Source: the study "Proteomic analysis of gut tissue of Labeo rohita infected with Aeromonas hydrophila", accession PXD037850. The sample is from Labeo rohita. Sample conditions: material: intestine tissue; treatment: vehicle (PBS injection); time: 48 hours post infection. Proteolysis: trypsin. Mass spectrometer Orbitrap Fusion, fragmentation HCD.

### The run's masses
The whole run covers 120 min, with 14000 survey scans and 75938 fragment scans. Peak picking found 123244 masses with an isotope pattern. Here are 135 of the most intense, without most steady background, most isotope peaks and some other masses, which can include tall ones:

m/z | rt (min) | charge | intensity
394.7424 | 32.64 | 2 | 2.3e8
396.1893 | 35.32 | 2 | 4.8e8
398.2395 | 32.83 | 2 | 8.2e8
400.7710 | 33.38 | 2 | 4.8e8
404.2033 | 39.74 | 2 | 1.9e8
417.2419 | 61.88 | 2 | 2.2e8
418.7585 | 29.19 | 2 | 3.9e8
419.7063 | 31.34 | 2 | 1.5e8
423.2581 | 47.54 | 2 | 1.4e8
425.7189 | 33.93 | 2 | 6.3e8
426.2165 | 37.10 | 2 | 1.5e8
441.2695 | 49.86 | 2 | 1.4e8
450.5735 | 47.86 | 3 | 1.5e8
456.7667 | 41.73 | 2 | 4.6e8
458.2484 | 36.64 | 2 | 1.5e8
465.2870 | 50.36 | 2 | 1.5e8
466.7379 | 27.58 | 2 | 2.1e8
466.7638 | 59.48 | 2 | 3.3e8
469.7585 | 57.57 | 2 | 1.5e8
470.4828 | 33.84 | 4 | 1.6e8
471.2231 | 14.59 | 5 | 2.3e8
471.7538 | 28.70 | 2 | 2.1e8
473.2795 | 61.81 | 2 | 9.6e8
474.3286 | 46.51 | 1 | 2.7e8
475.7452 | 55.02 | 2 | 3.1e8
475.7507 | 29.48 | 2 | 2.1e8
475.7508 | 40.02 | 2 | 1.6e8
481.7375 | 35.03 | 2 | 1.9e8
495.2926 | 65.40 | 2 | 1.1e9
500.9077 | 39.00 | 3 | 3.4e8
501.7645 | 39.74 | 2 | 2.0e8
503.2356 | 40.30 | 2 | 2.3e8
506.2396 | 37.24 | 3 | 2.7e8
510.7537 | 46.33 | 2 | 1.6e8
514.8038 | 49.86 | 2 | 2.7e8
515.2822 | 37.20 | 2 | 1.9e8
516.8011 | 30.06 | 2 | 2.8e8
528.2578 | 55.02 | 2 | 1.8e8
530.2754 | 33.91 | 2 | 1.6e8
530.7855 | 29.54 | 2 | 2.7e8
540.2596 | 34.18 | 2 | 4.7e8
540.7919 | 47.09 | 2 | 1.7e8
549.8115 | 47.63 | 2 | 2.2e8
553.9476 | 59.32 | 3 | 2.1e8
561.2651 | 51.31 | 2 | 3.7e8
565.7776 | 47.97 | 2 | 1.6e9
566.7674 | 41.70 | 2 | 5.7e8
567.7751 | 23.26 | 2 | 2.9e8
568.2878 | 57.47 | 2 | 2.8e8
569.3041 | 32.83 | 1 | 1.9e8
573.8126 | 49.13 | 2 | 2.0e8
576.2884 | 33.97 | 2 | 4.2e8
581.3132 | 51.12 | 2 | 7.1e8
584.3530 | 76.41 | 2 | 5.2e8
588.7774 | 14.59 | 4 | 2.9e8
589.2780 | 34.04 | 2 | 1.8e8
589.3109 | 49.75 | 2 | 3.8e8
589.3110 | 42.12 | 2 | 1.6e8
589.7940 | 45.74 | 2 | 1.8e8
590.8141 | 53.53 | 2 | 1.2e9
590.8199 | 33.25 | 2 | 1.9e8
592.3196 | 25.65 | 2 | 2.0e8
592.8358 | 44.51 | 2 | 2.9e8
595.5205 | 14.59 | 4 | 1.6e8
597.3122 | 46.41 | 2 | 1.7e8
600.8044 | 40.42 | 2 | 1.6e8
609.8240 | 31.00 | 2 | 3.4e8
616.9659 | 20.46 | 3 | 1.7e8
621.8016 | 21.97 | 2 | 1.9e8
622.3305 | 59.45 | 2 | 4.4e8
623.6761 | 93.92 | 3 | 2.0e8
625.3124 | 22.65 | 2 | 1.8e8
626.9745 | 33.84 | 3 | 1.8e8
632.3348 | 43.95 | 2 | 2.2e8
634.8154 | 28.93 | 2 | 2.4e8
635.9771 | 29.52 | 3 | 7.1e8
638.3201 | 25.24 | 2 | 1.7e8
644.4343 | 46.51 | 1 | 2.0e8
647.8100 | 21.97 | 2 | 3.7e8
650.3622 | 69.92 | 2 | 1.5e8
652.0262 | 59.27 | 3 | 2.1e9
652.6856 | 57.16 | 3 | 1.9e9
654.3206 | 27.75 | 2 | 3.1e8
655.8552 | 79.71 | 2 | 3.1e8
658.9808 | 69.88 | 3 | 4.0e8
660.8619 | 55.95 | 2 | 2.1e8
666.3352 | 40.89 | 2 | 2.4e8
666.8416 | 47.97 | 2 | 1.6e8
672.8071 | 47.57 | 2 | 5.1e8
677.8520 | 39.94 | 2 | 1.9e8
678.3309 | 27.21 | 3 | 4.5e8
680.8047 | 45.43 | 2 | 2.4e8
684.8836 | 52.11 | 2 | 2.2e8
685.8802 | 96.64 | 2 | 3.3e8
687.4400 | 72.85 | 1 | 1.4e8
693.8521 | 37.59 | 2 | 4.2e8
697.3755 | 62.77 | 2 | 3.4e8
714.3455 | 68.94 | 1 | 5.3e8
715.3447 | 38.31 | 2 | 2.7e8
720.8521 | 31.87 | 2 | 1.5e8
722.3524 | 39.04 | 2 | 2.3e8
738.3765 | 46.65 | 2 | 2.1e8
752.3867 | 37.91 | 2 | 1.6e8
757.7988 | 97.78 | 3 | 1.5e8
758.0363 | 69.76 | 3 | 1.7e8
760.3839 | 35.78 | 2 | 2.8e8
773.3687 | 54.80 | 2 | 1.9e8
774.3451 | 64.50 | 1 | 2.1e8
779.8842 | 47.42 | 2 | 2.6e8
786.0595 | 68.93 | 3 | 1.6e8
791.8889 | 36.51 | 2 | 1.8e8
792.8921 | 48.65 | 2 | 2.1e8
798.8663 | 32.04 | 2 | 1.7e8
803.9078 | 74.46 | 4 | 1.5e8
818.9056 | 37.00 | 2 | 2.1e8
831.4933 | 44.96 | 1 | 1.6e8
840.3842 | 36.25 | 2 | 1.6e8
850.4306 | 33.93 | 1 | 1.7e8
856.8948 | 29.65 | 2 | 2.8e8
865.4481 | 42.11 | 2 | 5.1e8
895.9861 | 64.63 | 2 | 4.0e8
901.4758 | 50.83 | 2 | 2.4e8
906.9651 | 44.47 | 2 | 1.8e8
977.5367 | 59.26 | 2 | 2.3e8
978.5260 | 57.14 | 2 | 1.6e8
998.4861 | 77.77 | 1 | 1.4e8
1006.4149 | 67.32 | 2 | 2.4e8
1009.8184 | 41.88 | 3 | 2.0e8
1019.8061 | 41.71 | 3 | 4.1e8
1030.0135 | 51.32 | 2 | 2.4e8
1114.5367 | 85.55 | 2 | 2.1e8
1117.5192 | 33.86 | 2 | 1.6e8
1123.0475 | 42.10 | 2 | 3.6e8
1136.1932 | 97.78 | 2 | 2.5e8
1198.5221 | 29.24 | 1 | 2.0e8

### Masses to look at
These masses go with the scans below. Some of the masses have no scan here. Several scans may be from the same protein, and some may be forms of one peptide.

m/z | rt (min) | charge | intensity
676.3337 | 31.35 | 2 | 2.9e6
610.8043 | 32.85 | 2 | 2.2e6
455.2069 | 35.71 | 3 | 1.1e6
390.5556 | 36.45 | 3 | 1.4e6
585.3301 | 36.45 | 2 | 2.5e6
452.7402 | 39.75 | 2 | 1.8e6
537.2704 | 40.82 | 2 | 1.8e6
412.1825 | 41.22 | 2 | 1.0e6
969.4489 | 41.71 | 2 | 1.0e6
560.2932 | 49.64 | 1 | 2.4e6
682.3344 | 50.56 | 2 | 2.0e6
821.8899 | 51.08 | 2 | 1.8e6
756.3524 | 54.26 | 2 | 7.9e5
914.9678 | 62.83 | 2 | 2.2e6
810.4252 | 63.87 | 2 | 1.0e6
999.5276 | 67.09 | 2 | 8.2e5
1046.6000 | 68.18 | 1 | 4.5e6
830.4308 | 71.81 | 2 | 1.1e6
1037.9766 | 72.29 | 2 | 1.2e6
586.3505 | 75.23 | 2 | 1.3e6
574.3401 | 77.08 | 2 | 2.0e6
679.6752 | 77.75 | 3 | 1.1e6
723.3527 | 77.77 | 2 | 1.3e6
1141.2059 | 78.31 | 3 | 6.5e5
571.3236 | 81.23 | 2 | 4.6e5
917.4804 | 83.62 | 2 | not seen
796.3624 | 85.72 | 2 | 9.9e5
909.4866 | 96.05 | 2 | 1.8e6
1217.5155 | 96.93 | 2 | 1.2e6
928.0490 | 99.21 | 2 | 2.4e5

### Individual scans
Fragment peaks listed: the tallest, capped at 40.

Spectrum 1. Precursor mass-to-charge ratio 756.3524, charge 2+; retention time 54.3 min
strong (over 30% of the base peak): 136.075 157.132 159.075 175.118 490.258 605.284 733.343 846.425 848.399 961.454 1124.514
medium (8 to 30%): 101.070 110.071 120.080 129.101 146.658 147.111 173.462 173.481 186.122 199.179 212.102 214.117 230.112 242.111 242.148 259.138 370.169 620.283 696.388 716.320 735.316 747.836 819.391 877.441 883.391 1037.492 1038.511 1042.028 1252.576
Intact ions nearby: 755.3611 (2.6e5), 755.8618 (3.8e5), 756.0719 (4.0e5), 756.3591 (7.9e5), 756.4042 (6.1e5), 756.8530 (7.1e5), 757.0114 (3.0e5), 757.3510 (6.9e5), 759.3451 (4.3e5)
Rank 1: TGTQYDIQDSLDR
Est. probability: 0.99
What each peak is: {"y(1)": 175.12, "y(4)": 490.26, "y(5)": 605.28, "y(6)": 733.34, "y(7)": 846.43, "y(8)": 961.45, "y(9)": 1124.51, "y(10)": 1252.58, "b(2)": 159.08, "y(6)-NH3": 716.32, "b(3)-H2O": 242.11, "b(4)-H2O": 370.17, "prec-NH3++": 747.84, "int TQ-H2O": 212.10, "int TQ": 230.11, "int IQ": 242.15, "immonium Q": 101.07, "immonium Y": 136.08}

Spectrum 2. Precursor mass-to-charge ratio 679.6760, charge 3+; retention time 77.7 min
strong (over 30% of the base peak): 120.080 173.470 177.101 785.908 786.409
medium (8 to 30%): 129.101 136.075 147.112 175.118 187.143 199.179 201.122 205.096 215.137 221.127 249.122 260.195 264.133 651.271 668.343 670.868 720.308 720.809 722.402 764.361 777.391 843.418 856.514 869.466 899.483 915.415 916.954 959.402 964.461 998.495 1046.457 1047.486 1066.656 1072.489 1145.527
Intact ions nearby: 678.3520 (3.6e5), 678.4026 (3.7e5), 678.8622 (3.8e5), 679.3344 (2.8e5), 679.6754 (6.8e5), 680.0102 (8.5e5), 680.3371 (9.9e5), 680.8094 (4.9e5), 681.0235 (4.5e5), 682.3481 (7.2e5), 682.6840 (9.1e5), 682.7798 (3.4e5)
Rank 1: GFFDPNTHENLTYLQLK
Est. probability: 0.90
What each peak is: {"y(1)": 147.11, "y(2)": 260.20, "y(13)++": 785.91, "y(14)++": 843.42, "y(15)++": 916.95, "b(2)": 205.10, "y(1)-H2O": 129.10, "y(13)-NH3++": 777.39, "a(2)": 177.10, "immonium F": 120.08, "immonium Y": 136.08, "y(13)++ isotope": 786.41}

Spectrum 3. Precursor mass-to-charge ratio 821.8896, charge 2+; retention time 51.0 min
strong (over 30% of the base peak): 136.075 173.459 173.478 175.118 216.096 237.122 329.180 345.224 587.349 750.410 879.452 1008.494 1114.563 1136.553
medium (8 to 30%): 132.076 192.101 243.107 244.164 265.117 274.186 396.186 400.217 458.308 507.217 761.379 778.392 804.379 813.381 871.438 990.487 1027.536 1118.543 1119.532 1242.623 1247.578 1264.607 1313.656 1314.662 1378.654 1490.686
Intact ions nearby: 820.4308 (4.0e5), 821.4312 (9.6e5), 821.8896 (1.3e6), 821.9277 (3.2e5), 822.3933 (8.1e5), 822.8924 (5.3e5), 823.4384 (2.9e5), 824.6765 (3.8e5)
Rank 1: YTNQQEEYELAVR
Est. probability: 0.99
What each peak is: {"y(1)": 175.12, "y(2)": 274.19, "y(3)": 345.22, "y(4)": 458.31, "y(5)": 587.35, "y(6)": 750.41, "y(7)": 879.45, "y(8)": 1008.49, "y(9)": 1136.55, "y(10)": 1264.61, "y(11)": 1378.65, "b(2)": 265.12, "b(4)": 507.22, "y(8)-H2O": 990.49, "y(9)-H2O": 1118.54, "y(9)-NH3": 1119.53, "y(10)-NH3": 1247.58, "a(2)": 237.12, "int NQ": 243.11, "immonium Y": 136.08}
Further peaks fit a co-eluting peptide: SQIAQSGVQVDVDAPK (2+, m/z 821.43): b(2) 216.10, y(2) 244.16, b(3) 329.18, b(4) 400.22, y(10) 1027.54, y(11) 1114.56, y(12) 1242.62, y(13) 1313.66

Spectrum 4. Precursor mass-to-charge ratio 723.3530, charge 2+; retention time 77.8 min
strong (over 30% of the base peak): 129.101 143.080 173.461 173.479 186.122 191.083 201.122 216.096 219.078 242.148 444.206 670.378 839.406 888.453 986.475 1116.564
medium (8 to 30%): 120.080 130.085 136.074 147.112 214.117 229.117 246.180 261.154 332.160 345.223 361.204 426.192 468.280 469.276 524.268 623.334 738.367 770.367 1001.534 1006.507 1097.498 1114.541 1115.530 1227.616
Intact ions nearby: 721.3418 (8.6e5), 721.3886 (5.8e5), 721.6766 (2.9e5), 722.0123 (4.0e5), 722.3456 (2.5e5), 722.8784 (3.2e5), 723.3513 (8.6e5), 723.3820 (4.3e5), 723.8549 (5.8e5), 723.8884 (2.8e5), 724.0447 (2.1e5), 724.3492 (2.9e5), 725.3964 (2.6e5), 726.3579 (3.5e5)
Rank 1: SMLQFTDVYDVK
Est. probability: 0.99
What each peak is: {"y(1)": 147.11, "y(2)": 246.18, "y(3)": 361.20, "y(4)": 524.27, "y(5)": 623.33, "y(6)": 738.37, "y(7)": 839.41, "y(8)": 986.48, "y(9)": 1114.54, "y(10)": 1227.62, "b(2)": 219.08, "b(3)": 332.16, "y(1)-H2O": 129.10, "y(1)-NH3": 130.09, "y(9)-NH3": 1097.50, "a(2)": 191.08, "int LQ": 242.15, "immonium F": 120.08, "immonium Y": 136.07}
Further peaks fit a co-eluting peptide: SGAIDLPMVTDGIR (2+, m/z 722.88): b(3) 216.10, y(3) 345.22, b(5) 444.21, y(8) 888.45, y(9) 1001.53, y(10) 1116.56

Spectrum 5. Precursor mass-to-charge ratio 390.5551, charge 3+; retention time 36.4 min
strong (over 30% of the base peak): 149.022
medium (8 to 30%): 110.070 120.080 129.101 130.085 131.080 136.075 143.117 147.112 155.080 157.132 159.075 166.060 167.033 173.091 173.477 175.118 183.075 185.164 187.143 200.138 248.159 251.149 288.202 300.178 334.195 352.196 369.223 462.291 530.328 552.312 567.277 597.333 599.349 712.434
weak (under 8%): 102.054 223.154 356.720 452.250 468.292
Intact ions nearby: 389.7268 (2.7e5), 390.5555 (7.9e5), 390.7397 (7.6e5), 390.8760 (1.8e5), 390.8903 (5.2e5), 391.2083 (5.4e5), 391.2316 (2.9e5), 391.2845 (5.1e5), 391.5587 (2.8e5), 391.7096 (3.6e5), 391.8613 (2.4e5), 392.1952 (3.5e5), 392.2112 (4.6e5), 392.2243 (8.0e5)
Rank 1: EASAVLHTITK
Est. probability: 0.99
What each peak is: {"y(1)": 147.11, "y(2)": 248.16, "y(4)": 462.29, "y(5)": 599.35, "y(5)++": 300.18, "y(6)": 712.43, "y(6)++": 356.72, "y(1)-H2O": 129.10, "y(1)-NH3": 130.09, "b(2)-H2O": 183.08, "a(1)": 102.05, "a(2)": 173.09, "int LHT": 352.20, "immonium H": 110.07}

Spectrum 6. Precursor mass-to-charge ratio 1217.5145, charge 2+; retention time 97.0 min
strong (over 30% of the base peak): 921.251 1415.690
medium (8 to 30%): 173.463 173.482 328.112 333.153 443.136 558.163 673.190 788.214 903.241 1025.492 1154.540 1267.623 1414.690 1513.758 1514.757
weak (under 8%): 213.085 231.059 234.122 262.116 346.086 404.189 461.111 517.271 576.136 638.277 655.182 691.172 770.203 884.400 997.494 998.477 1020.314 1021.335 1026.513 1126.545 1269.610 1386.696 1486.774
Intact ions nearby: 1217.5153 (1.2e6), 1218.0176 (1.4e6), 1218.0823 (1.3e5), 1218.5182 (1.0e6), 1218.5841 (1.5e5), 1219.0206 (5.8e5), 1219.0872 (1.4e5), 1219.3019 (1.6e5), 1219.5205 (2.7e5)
Rank 1: NFAALLEEHEIFVPDDDDDDD
Est. probability: 0.90
What each peak is: {"y(8)": 921.25, "y(9)": 1020.31, "b(2)": 262.12, "b(3)": 333.15, "b(4)": 404.19, "b(5)": 517.27, "b(9)": 1025.49, "b(10)": 1154.54, "b(11)": 1267.62, "b(12)": 1414.69, "b(13)": 1513.76, "y(2)-H2O": 231.06, "y(3)-H2O": 346.09, "y(4)-H2O": 461.11, "y(5)-H2O": 576.14, "y(8)-H2O": 903.24, "a(2)": 234.12, "a(10)": 1126.55, "a(12)": 1386.70, "int PD": 213.09, "int PDD": 328.11, "int PDDD": 443.14, "int PDDDD": 558.16, "int PDDDDD": 673.19, "b(12) isotope": 1415.69, "b(13) isotope": 1514.76}

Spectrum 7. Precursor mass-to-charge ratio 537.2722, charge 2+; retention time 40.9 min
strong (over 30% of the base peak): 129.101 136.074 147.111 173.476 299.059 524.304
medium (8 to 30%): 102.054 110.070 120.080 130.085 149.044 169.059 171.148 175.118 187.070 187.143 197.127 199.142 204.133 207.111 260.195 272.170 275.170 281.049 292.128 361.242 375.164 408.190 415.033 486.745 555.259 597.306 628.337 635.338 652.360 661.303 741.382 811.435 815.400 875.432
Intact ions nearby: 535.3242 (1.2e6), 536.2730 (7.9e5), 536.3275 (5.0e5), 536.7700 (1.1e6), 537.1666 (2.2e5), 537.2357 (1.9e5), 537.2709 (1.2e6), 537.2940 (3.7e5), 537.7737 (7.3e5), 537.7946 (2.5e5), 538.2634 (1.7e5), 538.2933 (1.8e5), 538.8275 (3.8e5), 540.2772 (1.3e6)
Rank 1: EGAYQYTIK via the M+1 peak
Est. probability: 0.99
What each peak is: {"y(1)": 147.11, "y(2)": 260.20, "y(3)": 361.24, "y(4)": 524.30, "y(5)": 652.36, "b(2)": 187.07, "y(1)-H2O": 129.10, "y(1)-NH3": 130.09, "y(5)-NH3": 635.34, "b(2)-H2O": 169.06, "a(1)": 102.05, "int GAY": 292.13, "immonium Y": 136.07}

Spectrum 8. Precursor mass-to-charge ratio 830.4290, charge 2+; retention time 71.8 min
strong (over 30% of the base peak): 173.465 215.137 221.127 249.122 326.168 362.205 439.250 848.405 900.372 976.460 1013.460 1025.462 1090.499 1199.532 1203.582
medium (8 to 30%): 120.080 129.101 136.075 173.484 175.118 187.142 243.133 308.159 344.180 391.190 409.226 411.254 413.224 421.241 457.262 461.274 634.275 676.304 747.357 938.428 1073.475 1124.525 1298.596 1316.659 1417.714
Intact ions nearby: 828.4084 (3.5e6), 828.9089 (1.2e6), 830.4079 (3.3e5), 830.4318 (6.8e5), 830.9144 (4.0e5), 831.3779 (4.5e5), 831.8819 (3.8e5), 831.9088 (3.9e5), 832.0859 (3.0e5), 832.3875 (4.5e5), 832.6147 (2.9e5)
Rank 1: ELTLLNQTLQDESR
Est. probability: 0.99
What each peak is: {"y(1)": 175.12, "y(3)": 391.19, "y(5)": 634.28, "y(6)": 747.36, "y(7)": 848.41, "y(8)": 976.46, "y(9)": 1090.50, "y(10)": 1203.58, "y(11)": 1316.66, "y(12)": 1417.71, "b(2)": 243.13, "b(3)": 344.18, "b(4)": 457.26, "y(9)-NH3": 1073.48, "b(3)-H2O": 326.17, "b(4)-H2O": 439.25, "a(2)": 215.14}
Further peaks fit a co-eluting peptide: TFLVWINEEDHTR (2+, m/z 830.41): b(2) 249.12, b(3) 362.21, y(3) 413.22, b(4) 461.27, y(7) 900.37, y(8) 1013.46, y(9) 1199.53, y(10) 1298.60

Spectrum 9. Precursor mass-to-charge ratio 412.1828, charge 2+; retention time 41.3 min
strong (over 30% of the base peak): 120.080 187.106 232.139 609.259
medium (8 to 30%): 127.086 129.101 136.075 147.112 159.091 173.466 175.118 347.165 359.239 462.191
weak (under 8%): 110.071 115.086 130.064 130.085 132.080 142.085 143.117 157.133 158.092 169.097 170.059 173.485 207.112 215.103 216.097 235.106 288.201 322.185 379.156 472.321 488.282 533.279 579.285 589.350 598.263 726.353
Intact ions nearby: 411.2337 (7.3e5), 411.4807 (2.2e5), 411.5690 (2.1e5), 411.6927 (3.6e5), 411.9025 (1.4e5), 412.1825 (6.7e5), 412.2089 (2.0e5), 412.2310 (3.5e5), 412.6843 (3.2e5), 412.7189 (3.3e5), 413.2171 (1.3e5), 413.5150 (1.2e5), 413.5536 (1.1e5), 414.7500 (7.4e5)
Rank 1: DVFDDGR
Est. probability: 0.99
What each peak is: {"y(1)": 175.12, "y(2)": 232.14, "y(3)": 347.17, "y(4)": 462.19, "y(5)": 609.26, "b(2)": 215.10, "y(1)-NH3": 158.09, "a(2)": 187.11, "immonium F": 120.08}

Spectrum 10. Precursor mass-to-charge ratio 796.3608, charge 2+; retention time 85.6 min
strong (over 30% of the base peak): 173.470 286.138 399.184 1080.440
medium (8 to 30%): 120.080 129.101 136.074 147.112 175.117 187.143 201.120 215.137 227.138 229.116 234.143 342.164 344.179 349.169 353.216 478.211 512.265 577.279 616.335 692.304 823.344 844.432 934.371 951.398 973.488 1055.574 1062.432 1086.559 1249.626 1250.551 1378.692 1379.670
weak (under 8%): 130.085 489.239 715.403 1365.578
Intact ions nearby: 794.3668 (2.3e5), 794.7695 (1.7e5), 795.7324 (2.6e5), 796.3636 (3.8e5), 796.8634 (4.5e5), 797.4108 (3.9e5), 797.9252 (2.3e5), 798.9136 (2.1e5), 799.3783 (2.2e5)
Rank 1: [Acetyl]-ALDGIEQMDVEDSK
Est. probability: 0.99
What each peak is: {"y(1)": 147.11, "y(2)": 234.14, "y(3)": 349.17, "y(4)": 478.21, "y(5)": 577.28, "y(6)": 692.30, "y(7)": 823.34, "y(8)": 951.40, "y(9)": 1080.44, "y(11)": 1250.55, "y(12)": 1365.58, "b(2)": 227.14, "b(3)": 342.16, "b(4)": 399.18, "b(5)": 512.27, "y(1)-H2O": 129.10, "y(1)-NH3": 130.09, "y(8)-NH3": 934.37, "y(9)-H2O": 1062.43, "int LD-CO": 201.12, "int LD": 229.12, "int LDG": 286.14}

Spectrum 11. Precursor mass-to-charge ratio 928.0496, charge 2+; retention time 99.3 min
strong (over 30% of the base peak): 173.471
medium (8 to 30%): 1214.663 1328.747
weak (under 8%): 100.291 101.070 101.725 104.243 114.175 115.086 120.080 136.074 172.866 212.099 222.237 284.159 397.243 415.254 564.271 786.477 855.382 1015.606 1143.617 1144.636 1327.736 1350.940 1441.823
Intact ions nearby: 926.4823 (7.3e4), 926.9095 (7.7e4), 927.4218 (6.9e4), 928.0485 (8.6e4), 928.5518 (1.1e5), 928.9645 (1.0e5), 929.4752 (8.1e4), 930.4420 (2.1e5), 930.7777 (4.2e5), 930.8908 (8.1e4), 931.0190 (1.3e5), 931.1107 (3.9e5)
Rank 1: LTSIILAEDILTGQVLR
Est. probability: 0.90
What each peak is: {"y(7)": 786.48, "y(10)": 1143.62, "y(11)": 1214.66, "y(12)": 1327.74, "b(4)": 415.25, "b(3)-H2O": 284.16, "b(4)-H2O": 397.24, "immonium Q": 101.07, "y(12) isotope": 1328.75}

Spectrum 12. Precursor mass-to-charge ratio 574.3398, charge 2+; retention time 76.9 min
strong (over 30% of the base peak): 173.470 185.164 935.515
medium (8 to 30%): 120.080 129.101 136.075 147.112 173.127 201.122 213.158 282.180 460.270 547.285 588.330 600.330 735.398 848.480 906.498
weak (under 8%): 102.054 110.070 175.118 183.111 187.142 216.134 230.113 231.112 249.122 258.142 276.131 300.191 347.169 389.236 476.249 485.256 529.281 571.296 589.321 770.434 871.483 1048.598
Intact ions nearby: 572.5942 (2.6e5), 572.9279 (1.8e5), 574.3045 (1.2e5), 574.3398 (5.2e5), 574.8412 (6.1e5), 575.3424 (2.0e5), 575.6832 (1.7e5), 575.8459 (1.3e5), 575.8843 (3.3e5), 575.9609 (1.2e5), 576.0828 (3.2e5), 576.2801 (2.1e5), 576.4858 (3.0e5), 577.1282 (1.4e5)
Rank 1: VISLFQAIEK
Est. probability: 0.99
What each peak is: {"y(1)": 147.11, "y(3)": 389.24, "y(4)": 460.27, "y(5)": 588.33, "y(6)": 735.40, "y(7)": 848.48, "y(8)": 935.52, "y(9)": 1048.60, "b(2)": 213.16, "b(3)": 300.19, "y(1)-H2O": 129.10, "y(2)-H2O": 258.14, "b(3)-H2O": 282.18, "a(2)": 185.16, "int IS-CO": 173.13, "int IS-H2O": 183.11, "int IS": 201.12, "int FQ": 276.13, "int FQA": 347.17, "int SLFQ": 476.25, "immonium E": 102.05, "immonium F": 120.08}

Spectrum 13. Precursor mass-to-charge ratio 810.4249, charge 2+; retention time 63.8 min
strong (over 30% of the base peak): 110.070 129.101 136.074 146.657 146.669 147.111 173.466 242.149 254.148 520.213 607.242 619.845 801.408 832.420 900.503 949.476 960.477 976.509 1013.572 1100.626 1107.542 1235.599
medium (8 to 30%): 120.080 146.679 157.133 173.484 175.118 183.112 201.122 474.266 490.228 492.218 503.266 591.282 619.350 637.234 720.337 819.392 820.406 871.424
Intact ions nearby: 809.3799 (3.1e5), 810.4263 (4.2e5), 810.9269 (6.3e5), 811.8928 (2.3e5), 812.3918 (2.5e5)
Rank 1: LSAIQFQLQTSNNR
Est. probability: 0.90
What each peak is: {"y(1)": 175.12, "y(4)": 490.23, "y(5)": 591.28, "y(7)": 832.42, "y(8)": 960.48, "y(9)": 1107.54, "y(10)": 1235.60, "b(2)": 201.12, "b(2)-H2O": 183.11, "b(3)-H2O": 254.15, "prec-H2O++": 801.41, "immonium F": 120.08}

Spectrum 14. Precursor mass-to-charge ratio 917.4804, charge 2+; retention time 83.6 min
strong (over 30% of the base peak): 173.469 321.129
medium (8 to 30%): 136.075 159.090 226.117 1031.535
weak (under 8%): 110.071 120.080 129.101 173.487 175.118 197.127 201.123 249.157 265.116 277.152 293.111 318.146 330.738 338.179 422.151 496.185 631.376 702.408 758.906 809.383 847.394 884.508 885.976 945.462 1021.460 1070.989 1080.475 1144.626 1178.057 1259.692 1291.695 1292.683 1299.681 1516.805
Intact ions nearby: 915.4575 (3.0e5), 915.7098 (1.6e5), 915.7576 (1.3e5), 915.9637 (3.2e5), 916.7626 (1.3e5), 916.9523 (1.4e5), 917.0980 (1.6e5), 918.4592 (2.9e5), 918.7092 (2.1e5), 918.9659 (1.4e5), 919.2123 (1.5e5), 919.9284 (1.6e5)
Rank 1: LGM[Oxidation]PQFLSQEAQSLLR
Est. probability: 0.90
What each peak is: {"y(1)": 175.12, "y(9)": 1031.54, "y(10)": 1144.63, "y(11)": 1291.70, "y(13)": 1516.81, "y(13)++": 758.91, "b(3)": 318.15, "immonium F": 120.08}

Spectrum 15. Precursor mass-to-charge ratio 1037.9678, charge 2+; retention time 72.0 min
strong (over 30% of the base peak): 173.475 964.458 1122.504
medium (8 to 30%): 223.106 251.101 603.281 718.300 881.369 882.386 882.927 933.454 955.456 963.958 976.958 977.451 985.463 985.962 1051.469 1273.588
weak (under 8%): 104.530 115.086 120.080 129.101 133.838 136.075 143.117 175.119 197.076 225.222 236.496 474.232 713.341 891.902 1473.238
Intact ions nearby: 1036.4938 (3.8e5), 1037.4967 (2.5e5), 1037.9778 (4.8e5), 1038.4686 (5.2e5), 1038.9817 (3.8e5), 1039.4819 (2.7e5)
Rank 1: SYLGGSDC[Carbamidomethyl]IAGIYDEANNR
Est. probability: 0.90
What each peak is: {"y(1)": 175.12, "y(4)": 474.23, "y(5)": 603.28, "y(6)": 718.30, "y(7)": 881.37, "y(9)": 1051.47, "y(10)": 1122.50, "b(2)": 251.10, "a(2)": 223.11, "immonium Y": 136.08}

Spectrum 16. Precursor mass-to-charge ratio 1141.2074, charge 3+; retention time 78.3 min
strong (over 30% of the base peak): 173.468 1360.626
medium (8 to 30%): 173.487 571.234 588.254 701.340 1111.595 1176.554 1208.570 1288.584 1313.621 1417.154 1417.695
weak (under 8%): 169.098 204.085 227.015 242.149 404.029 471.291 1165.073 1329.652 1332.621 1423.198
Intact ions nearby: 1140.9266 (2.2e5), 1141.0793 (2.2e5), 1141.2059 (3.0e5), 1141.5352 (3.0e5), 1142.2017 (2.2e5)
Rank 1: DTGSNLIGSC[Carbamidomethyl]SSSQSESIALLHPESSISC[Carbamidomethyl]QLR via the M+1 peak
Est. probability: 0.60
What each peak is: {"y(10)": 1176.55, "y(11)": 1313.62, "y(21)++": 1165.07, "y(22)++": 1208.57, "y(23)++": 1288.58, "y(25)++": 1360.63, "y(26)++": 1417.15, "b(6)": 588.25, "b(7)": 701.34, "b(6)-NH3": 571.23, "int QL": 242.15}

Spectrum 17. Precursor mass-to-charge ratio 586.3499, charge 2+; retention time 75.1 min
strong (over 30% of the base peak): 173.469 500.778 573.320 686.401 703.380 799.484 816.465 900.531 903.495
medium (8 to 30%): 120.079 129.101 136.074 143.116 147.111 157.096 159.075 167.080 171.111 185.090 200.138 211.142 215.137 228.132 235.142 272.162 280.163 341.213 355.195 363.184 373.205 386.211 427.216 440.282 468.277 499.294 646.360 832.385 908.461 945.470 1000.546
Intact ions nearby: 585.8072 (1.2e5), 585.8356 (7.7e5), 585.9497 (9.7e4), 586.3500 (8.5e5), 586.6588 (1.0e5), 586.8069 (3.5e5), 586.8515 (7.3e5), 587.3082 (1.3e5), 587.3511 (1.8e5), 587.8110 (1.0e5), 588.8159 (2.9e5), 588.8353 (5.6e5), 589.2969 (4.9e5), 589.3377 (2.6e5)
Rank 1: TGLTLLPLTDK
Est. probability: 0.99
What each peak is: {"y(1)": 147.11, "y(3)": 363.18, "y(5)": 573.32, "y(6)": 686.40, "y(7)": 799.48, "y(8)": 900.53, "b(2)": 159.08, "b(4)": 373.21, "y(1)-H2O": 129.10, "b(4)-H2O": 355.20, "b(5)-H2O": 468.28, "int PLTD": 427.22}
Further peaks fit a co-eluting peptide: GLPSLGFINPR (2+, m/z 585.84): b(2) 171.11, y(3) 386.21, y(4) 499.29, y(5) 646.36, y(6) 703.38, y(7) 816.47, y(8) 903.50, y(9) 1000.55

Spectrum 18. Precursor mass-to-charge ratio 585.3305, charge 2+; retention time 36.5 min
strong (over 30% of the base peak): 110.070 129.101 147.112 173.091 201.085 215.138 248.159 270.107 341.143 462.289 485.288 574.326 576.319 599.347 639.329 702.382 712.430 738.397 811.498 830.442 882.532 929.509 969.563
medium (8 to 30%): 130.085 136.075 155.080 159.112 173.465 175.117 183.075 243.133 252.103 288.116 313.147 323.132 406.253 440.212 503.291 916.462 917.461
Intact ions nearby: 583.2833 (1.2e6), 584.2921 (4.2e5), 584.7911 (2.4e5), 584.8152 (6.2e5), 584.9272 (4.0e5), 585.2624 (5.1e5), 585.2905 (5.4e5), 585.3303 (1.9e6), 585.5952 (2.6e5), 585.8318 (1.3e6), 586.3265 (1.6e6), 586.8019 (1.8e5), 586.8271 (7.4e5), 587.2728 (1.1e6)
The same neutral mass as scan 5, at another charge and at about the same time. Shared peaks include scan 5's y(1), y(2), y(4), y(5) and y(6).
Rank 1: EASAVLHTITK
Est. probability: 0.99
What each peak is: {"y(1)": 147.11, "y(2)": 248.16, "y(4)": 462.29, "y(5)": 599.35, "y(6)": 712.43, "y(7)": 811.50, "y(7)++": 406.25, "y(8)": 882.53, "y(9)": 969.56, "y(9)++": 485.29, "b(2)": 201.09, "b(3)": 288.12, "y(1)-H2O": 129.10, "y(1)-NH3": 130.09, "b(2)-H2O": 183.08, "b(3)-H2O": 270.11, "b(4)-H2O": 341.14, "b(5)-H2O": 440.21, "a(2)": 173.09, "prec-H2O++": 576.32, "int TI": 215.14, "immonium H": 110.07}
Further peaks fit a co-eluting peptide: EIVQQAVQTR (2+, m/z 586.33): y(1) 175.12, b(2) 243.13, y(4) 503.29, y(5) 574.33, y(6) 702.38, y(7) 830.44, y(8) 929.51

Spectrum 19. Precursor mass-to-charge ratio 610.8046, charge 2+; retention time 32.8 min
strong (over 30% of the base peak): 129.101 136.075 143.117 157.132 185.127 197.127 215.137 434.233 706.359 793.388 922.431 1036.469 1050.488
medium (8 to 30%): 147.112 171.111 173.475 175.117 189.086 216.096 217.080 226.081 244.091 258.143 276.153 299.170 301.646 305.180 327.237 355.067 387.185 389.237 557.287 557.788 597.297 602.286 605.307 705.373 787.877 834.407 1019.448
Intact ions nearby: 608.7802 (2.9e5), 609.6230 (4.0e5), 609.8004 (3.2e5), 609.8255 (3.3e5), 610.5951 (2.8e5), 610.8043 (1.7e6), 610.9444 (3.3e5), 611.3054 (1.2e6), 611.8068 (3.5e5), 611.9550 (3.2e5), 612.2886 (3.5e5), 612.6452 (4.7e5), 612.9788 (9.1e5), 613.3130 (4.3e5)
Rank 1: ALNESTSEIEK
Est. probability: 0.99
What each peak is: {"y(1)": 147.11, "y(2)": 276.15, "y(3)": 389.24, "y(5)": 605.31, "y(6)": 706.36, "y(7)": 793.39, "y(8)": 922.43, "y(9)": 1036.47, "b(2)": 185.13, "b(3)": 299.17, "y(1)-H2O": 129.10, "y(2)-H2O": 258.14, "y(9)-NH3": 1019.45, "a(2)": 157.13, "prec-NH3++": 602.29, "int ST": 189.09, "int NE-CO": 216.10, "int ES": 217.08, "int NE-H2O": 226.08, "int NE": 244.09}

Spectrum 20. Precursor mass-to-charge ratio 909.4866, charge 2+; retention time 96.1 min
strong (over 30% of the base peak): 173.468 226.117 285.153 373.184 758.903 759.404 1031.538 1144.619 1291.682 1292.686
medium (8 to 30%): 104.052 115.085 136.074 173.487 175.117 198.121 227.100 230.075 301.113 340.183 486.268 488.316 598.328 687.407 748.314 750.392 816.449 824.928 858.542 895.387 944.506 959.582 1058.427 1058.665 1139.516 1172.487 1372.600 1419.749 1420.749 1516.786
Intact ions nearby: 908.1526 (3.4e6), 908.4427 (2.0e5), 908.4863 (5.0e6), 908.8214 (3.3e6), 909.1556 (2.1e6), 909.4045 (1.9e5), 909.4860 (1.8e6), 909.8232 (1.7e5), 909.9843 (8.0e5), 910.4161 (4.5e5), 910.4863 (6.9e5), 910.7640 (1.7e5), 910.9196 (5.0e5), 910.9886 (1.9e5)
Compared with scan 14, the neutral mass is about 15.99 Da lighter. Shared peaks include that scan's y(1), y(9), y(10), y(11), y(13) and y(13)++.
Rank 1: LGMPQFLSQEAQSLLR
Est. probability: 0.99
What each peak is: {"y(1)": 175.12, "y(4)": 488.32, "y(6)": 687.41, "y(7)": 816.45, "y(8)": 944.51, "y(9)": 1031.54, "y(10)": 1144.62, "y(11)": 1291.68, "y(12)": 1419.75, "y(13)": 1516.79, "y(13)++": 758.90, "y(13)-NH3++": 750.39, "int PQF": 373.18, "int PQFL": 486.27, "immonium M": 104.05, "y(13)++ isotope": 759.40, "y(11) isotope": 1292.69, "y(12) isotope": 1420.75}

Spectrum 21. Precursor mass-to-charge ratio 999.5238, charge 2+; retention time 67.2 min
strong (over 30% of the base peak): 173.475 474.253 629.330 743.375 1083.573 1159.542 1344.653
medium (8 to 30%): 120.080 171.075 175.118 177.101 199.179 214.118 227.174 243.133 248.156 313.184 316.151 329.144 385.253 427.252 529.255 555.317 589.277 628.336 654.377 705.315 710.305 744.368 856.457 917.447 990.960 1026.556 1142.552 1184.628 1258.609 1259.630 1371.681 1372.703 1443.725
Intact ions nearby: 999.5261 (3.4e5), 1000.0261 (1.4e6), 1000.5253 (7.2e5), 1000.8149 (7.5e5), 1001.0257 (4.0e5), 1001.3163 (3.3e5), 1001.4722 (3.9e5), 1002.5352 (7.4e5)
Rank 1: LLEAQVC[Carbamidomethyl]TGGIINPATGQR
Est. probability: 0.99
What each peak is: {"y(1)": 175.12, "y(6)": 629.33, "y(7)": 743.38, "y(8)": 856.46, "y(10)": 1026.56, "y(11)": 1083.57, "y(12)": 1184.63, "y(13)": 1344.65, "y(14)": 1443.73, "b(2)": 227.17, "b(4)": 427.25, "b(5)": 555.32, "b(6)": 654.38, "a(2)": 199.18, "int LE": 243.13, "int EAQ": 329.14}

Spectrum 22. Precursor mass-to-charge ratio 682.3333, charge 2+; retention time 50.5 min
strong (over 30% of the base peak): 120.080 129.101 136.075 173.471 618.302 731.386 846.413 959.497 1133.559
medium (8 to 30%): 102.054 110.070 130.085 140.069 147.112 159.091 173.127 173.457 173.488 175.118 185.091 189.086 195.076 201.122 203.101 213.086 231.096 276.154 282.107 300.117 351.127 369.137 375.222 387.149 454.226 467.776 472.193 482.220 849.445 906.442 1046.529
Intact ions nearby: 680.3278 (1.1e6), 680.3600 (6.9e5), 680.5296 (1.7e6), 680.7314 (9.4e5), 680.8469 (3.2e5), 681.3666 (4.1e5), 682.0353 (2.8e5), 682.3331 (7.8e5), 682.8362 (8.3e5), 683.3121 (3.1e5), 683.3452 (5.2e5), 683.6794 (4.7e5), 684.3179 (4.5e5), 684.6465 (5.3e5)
Rank 1: ETSSLDLNEVEK
Est. probability: 0.99
What each peak is: {"y(1)": 147.11, "y(2)": 276.15, "y(3)": 375.22, "y(5)": 618.30, "y(6)": 731.39, "y(7)": 846.41, "y(8)": 959.50, "y(9)": 1046.53, "y(10)": 1133.56, "b(2)": 231.10, "y(1)-H2O": 129.10, "y(1)-NH3": 130.09, "b(2)-H2O": 213.09, "b(3)-H2O": 300.12, "b(4)-H2O": 387.15, "a(1)": 102.05, "a(2)": 203.10, "int SL-CO": 173.13, "int TS": 189.09, "int SL": 201.12}

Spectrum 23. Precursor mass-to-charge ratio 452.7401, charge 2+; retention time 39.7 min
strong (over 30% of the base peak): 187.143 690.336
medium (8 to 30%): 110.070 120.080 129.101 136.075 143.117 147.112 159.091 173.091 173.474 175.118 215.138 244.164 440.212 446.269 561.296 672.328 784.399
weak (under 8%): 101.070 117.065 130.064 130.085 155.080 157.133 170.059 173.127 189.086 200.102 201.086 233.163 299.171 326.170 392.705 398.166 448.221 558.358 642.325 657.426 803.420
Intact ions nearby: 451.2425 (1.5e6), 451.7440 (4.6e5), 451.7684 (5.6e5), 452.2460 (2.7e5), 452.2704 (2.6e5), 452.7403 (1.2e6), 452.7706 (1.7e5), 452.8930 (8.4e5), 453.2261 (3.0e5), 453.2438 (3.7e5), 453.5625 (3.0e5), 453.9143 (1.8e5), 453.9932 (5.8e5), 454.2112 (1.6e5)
Rank 1: TLEDSLAR
Est. probability: 0.95
What each peak is: {"y(1)": 175.12, "y(4)": 446.27, "y(5)": 561.30, "y(6)": 690.34, "y(7)": 803.42, "b(2)": 215.14, "y(6)-H2O": 672.33, "b(3)-H2O": 326.17, "a(2)": 187.14}

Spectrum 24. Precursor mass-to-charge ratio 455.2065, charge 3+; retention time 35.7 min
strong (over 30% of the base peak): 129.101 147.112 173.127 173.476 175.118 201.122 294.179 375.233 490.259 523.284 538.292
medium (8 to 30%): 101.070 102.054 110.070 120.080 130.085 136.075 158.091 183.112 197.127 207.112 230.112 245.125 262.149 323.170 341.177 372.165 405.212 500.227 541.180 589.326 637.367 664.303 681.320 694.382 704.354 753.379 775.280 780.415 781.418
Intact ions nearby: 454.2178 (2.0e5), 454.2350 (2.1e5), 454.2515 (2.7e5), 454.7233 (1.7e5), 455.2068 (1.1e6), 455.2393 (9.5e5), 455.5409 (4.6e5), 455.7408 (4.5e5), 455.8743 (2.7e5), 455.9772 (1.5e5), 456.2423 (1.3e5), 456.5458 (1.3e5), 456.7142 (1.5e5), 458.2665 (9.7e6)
Rank 1: SFHQC[Carbamidomethyl]DVDLSR
Est. probability: 0.99
What each peak is: {"y(1)": 175.12, "y(2)": 262.15, "y(3)": 375.23, "y(4)": 490.26, "y(5)": 589.33, "y(6)": 704.35, "b(3)": 372.17, "b(4)": 500.23, "b(6)": 775.28, "y(1)-NH3": 158.09, "y(2)-NH3": 245.13, "a(2)": 207.11, "int HQC[Carbamidomethyl]D": 541.18, "immonium Q": 101.07, "immonium H": 110.07, "immonium F": 120.08}

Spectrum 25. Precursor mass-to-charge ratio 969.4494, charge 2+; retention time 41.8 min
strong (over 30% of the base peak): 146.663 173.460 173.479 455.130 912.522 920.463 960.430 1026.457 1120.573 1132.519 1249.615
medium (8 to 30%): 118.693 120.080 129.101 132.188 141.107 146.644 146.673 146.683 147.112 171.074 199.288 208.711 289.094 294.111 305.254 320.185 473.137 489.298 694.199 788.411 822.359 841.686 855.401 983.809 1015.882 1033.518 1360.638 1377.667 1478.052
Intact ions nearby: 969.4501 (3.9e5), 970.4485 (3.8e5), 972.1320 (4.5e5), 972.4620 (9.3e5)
Rank 1: QC[Carbamidomethyl]NSAQESLDSTQTQLK
Est. probability: 0.90
What each peak is: {"y(1)": 147.11, "y(4)": 489.30, "y(8)": 920.46, "y(10)": 1120.57, "y(11)": 1249.62, "y(12)": 1377.67, "b(2)": 289.09, "y(1)-H2O": 129.10, "y(7)-NH3": 788.41, "y(12)-NH3": 1360.64, "b(4)-NH3": 473.14, "prec-H2O++": 960.43}

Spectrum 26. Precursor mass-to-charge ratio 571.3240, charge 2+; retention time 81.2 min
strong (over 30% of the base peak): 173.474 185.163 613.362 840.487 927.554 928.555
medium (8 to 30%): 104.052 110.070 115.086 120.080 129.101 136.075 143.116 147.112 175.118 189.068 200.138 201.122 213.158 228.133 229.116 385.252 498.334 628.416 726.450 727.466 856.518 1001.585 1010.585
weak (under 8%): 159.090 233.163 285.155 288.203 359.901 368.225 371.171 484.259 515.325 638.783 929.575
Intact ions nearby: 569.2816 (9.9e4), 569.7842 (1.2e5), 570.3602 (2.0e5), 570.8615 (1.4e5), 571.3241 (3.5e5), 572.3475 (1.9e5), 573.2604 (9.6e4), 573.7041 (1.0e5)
Rank 1: MGLNLDLPLR
Est. probability: 0.99
What each peak is: {"y(1)": 175.12, "y(2)": 288.20, "y(3)": 385.25, "y(4)": 498.33, "y(5)": 613.36, "y(6)": 726.45, "y(7)": 840.49, "y(9)": 1010.59, "b(2)": 189.07, "y(3)-NH3": 368.23, "int GLN": 285.16, "immonium M": 104.05}

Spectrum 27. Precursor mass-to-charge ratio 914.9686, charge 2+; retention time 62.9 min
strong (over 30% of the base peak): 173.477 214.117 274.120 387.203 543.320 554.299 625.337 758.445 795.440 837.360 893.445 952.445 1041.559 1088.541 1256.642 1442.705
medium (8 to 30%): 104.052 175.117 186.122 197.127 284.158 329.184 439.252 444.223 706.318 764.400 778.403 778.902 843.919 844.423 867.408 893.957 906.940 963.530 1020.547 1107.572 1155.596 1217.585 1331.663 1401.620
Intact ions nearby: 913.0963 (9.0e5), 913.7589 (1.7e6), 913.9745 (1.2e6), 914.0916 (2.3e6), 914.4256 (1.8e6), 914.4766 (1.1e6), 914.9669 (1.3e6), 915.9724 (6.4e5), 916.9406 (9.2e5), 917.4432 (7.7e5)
Rank 1: N[Deamidated]VSPVLEPVGC[Carbamidomethyl]STLAQR via the M+1 peak
Est. probability: 0.20
Also possible: NVSPVLEPVGC[Carbamidomethyl]STLAQ[Deamidated]R via the M+1 peak (0.15)
What each peak is for the first candidate: {"y(1)": 175.12, "y(10)": 1088.54, "y(11)": 1217.59}

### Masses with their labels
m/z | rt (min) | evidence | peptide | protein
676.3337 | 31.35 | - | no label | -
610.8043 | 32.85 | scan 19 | ALNESTSEIEK | Desmoplakin-like protein (A0A498M167)
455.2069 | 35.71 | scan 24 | SFHQC[Carbamidomethyl]DVDLSR | Desmoplakin-like protein (A0A498M167)
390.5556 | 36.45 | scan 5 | EASAVLHTITK | non-specific serine/threonine protein kinase (A0A498NJP2)
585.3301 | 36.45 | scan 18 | EASAVLHTITK | non-specific serine/threonine protein kinase (A0A498NJP2)
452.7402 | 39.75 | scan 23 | TLEDSLAR | Desmoplakin-like protein (A0A498M167)
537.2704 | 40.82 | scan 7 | EGAYQYTIK via the M+1 peak | Nuclear pore membrane glycoprotein 210 (A0ABQ8LI62)
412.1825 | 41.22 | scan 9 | DVFDDGR | non-specific serine/threonine protein kinase (A0A498NJP2)
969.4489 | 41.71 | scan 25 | QC[Carbamidomethyl]NSAQESLDSTQTQLK | Desmoplakin-like protein (A0A498M167)
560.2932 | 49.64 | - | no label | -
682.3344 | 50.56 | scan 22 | ETSSLDLNEVEK | Desmoplakin-like protein (A0A498M167)
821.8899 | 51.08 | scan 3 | YTNQQEEYELAVR | Desmoplakin-like protein (A0A498M167)
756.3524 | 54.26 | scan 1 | TGTQYDIQDSLDR | Desmoplakin-like protein (A0A498M167)
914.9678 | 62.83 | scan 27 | N[Deamidated]VSPVLEPVGC[Carbamidomethyl]STLAQR via the M+1 peak (only a guess) | non-specific serine/threonine protein kinase (A0A498NJP2), if the peptide is right
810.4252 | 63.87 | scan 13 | LSAIQFQLQTSNNR | Desmoplakin-like protein (A0A498M167)
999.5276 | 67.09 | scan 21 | LLEAQVC[Carbamidomethyl]TGGIINPATGQR | Desmoplakin-like protein (A0A498M167)
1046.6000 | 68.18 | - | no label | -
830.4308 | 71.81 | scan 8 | ELTLLNQTLQDESR | Desmoplakin-like protein (A0A498M167)
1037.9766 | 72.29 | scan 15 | SYLGGSDC[Carbamidomethyl]IAGIYDEANNR | Desmoplakin-like protein (A0A498M167)
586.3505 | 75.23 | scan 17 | TGLTLLPLTDK | Desmoplakin-like protein (A0A498M167)
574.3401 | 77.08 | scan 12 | VISLFQAIEK | Desmoplakin-like protein (A0A498M167)
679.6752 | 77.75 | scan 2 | GFFDPNTHENLTYLQLK | Desmoplakin-like protein (A0A498M167)
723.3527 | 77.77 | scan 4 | SMLQFTDVYDVK | non-specific serine/threonine protein kinase (A0A498NJP2)
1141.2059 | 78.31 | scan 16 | DTGSNLIGSC[Carbamidomethyl]SSSQSESIALLHPESSISC[Carbamidomethyl]QLR via the M+1 peak (uncertain) | Nuclear pore membrane glycoprotein 210 (A0ABQ8LI62), if the peptide is right
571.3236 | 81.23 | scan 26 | MGLNLDLPLR | Nuclear pore membrane glycoprotein 210 (A0ABQ8LI62)
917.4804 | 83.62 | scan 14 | LGM[Oxidation]PQFLSQEAQSLLR | non-specific serine/threonine protein kinase (A0A498NJP2)
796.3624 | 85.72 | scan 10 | [Acetyl]-ALDGIEQMDVEDSK | 26S proteasome regulatory subunit 8 (A0ABQ8M729)
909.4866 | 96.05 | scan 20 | LGMPQFLSQEAQSLLR | non-specific serine/threonine protein kinase (A0A498NJP2)
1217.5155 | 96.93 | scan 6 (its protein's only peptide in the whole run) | NFAALLEEHEIFVPDDDDDDD | Essential MCU regulator, mitochondrial (A0ABQ8MZ78) (rests on one peptide)
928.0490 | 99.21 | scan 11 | LTSIILAEDILTGQVLR | Nuclear pore membrane glycoprotein 210 (A0ABQ8LI62)

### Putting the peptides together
- Scans 1, 2, 3, 8, 12, 13, 15, 17, 19, 21, 22, 23, 24 and 25: 14 peptides of Desmoplakin-like protein (ROHU_019286, A0A498M167). These scans cover residues 41-52, 91-101, 303-310, 335-351, 378-390, 572-585, 785-795, 839-852, 1100-1118, 1195-1204, 1262-1278, 1287-1297, 1373-1385 and 1500-1518 of its 1709 residues.
- Scans 4, 5, 9, 14, 18 and 20: 4 peptides of non-specific serine/threonine protein kinase (ROHU_016500, A0A498NJP2). These scans cover residues 225-240, 356-367, 423-429 and 457-467 of its 628 residues. Scan 27 may belong here too.
- Scans 7, 11 and 26: 3 peptides of Nuclear pore membrane glycoprotein 210 (H4Q32_016168, A0ABQ8LI62). These scans cover residues 88-104, 498-506 and 578-587 of its 1908 residues. Scan 16 may belong here too.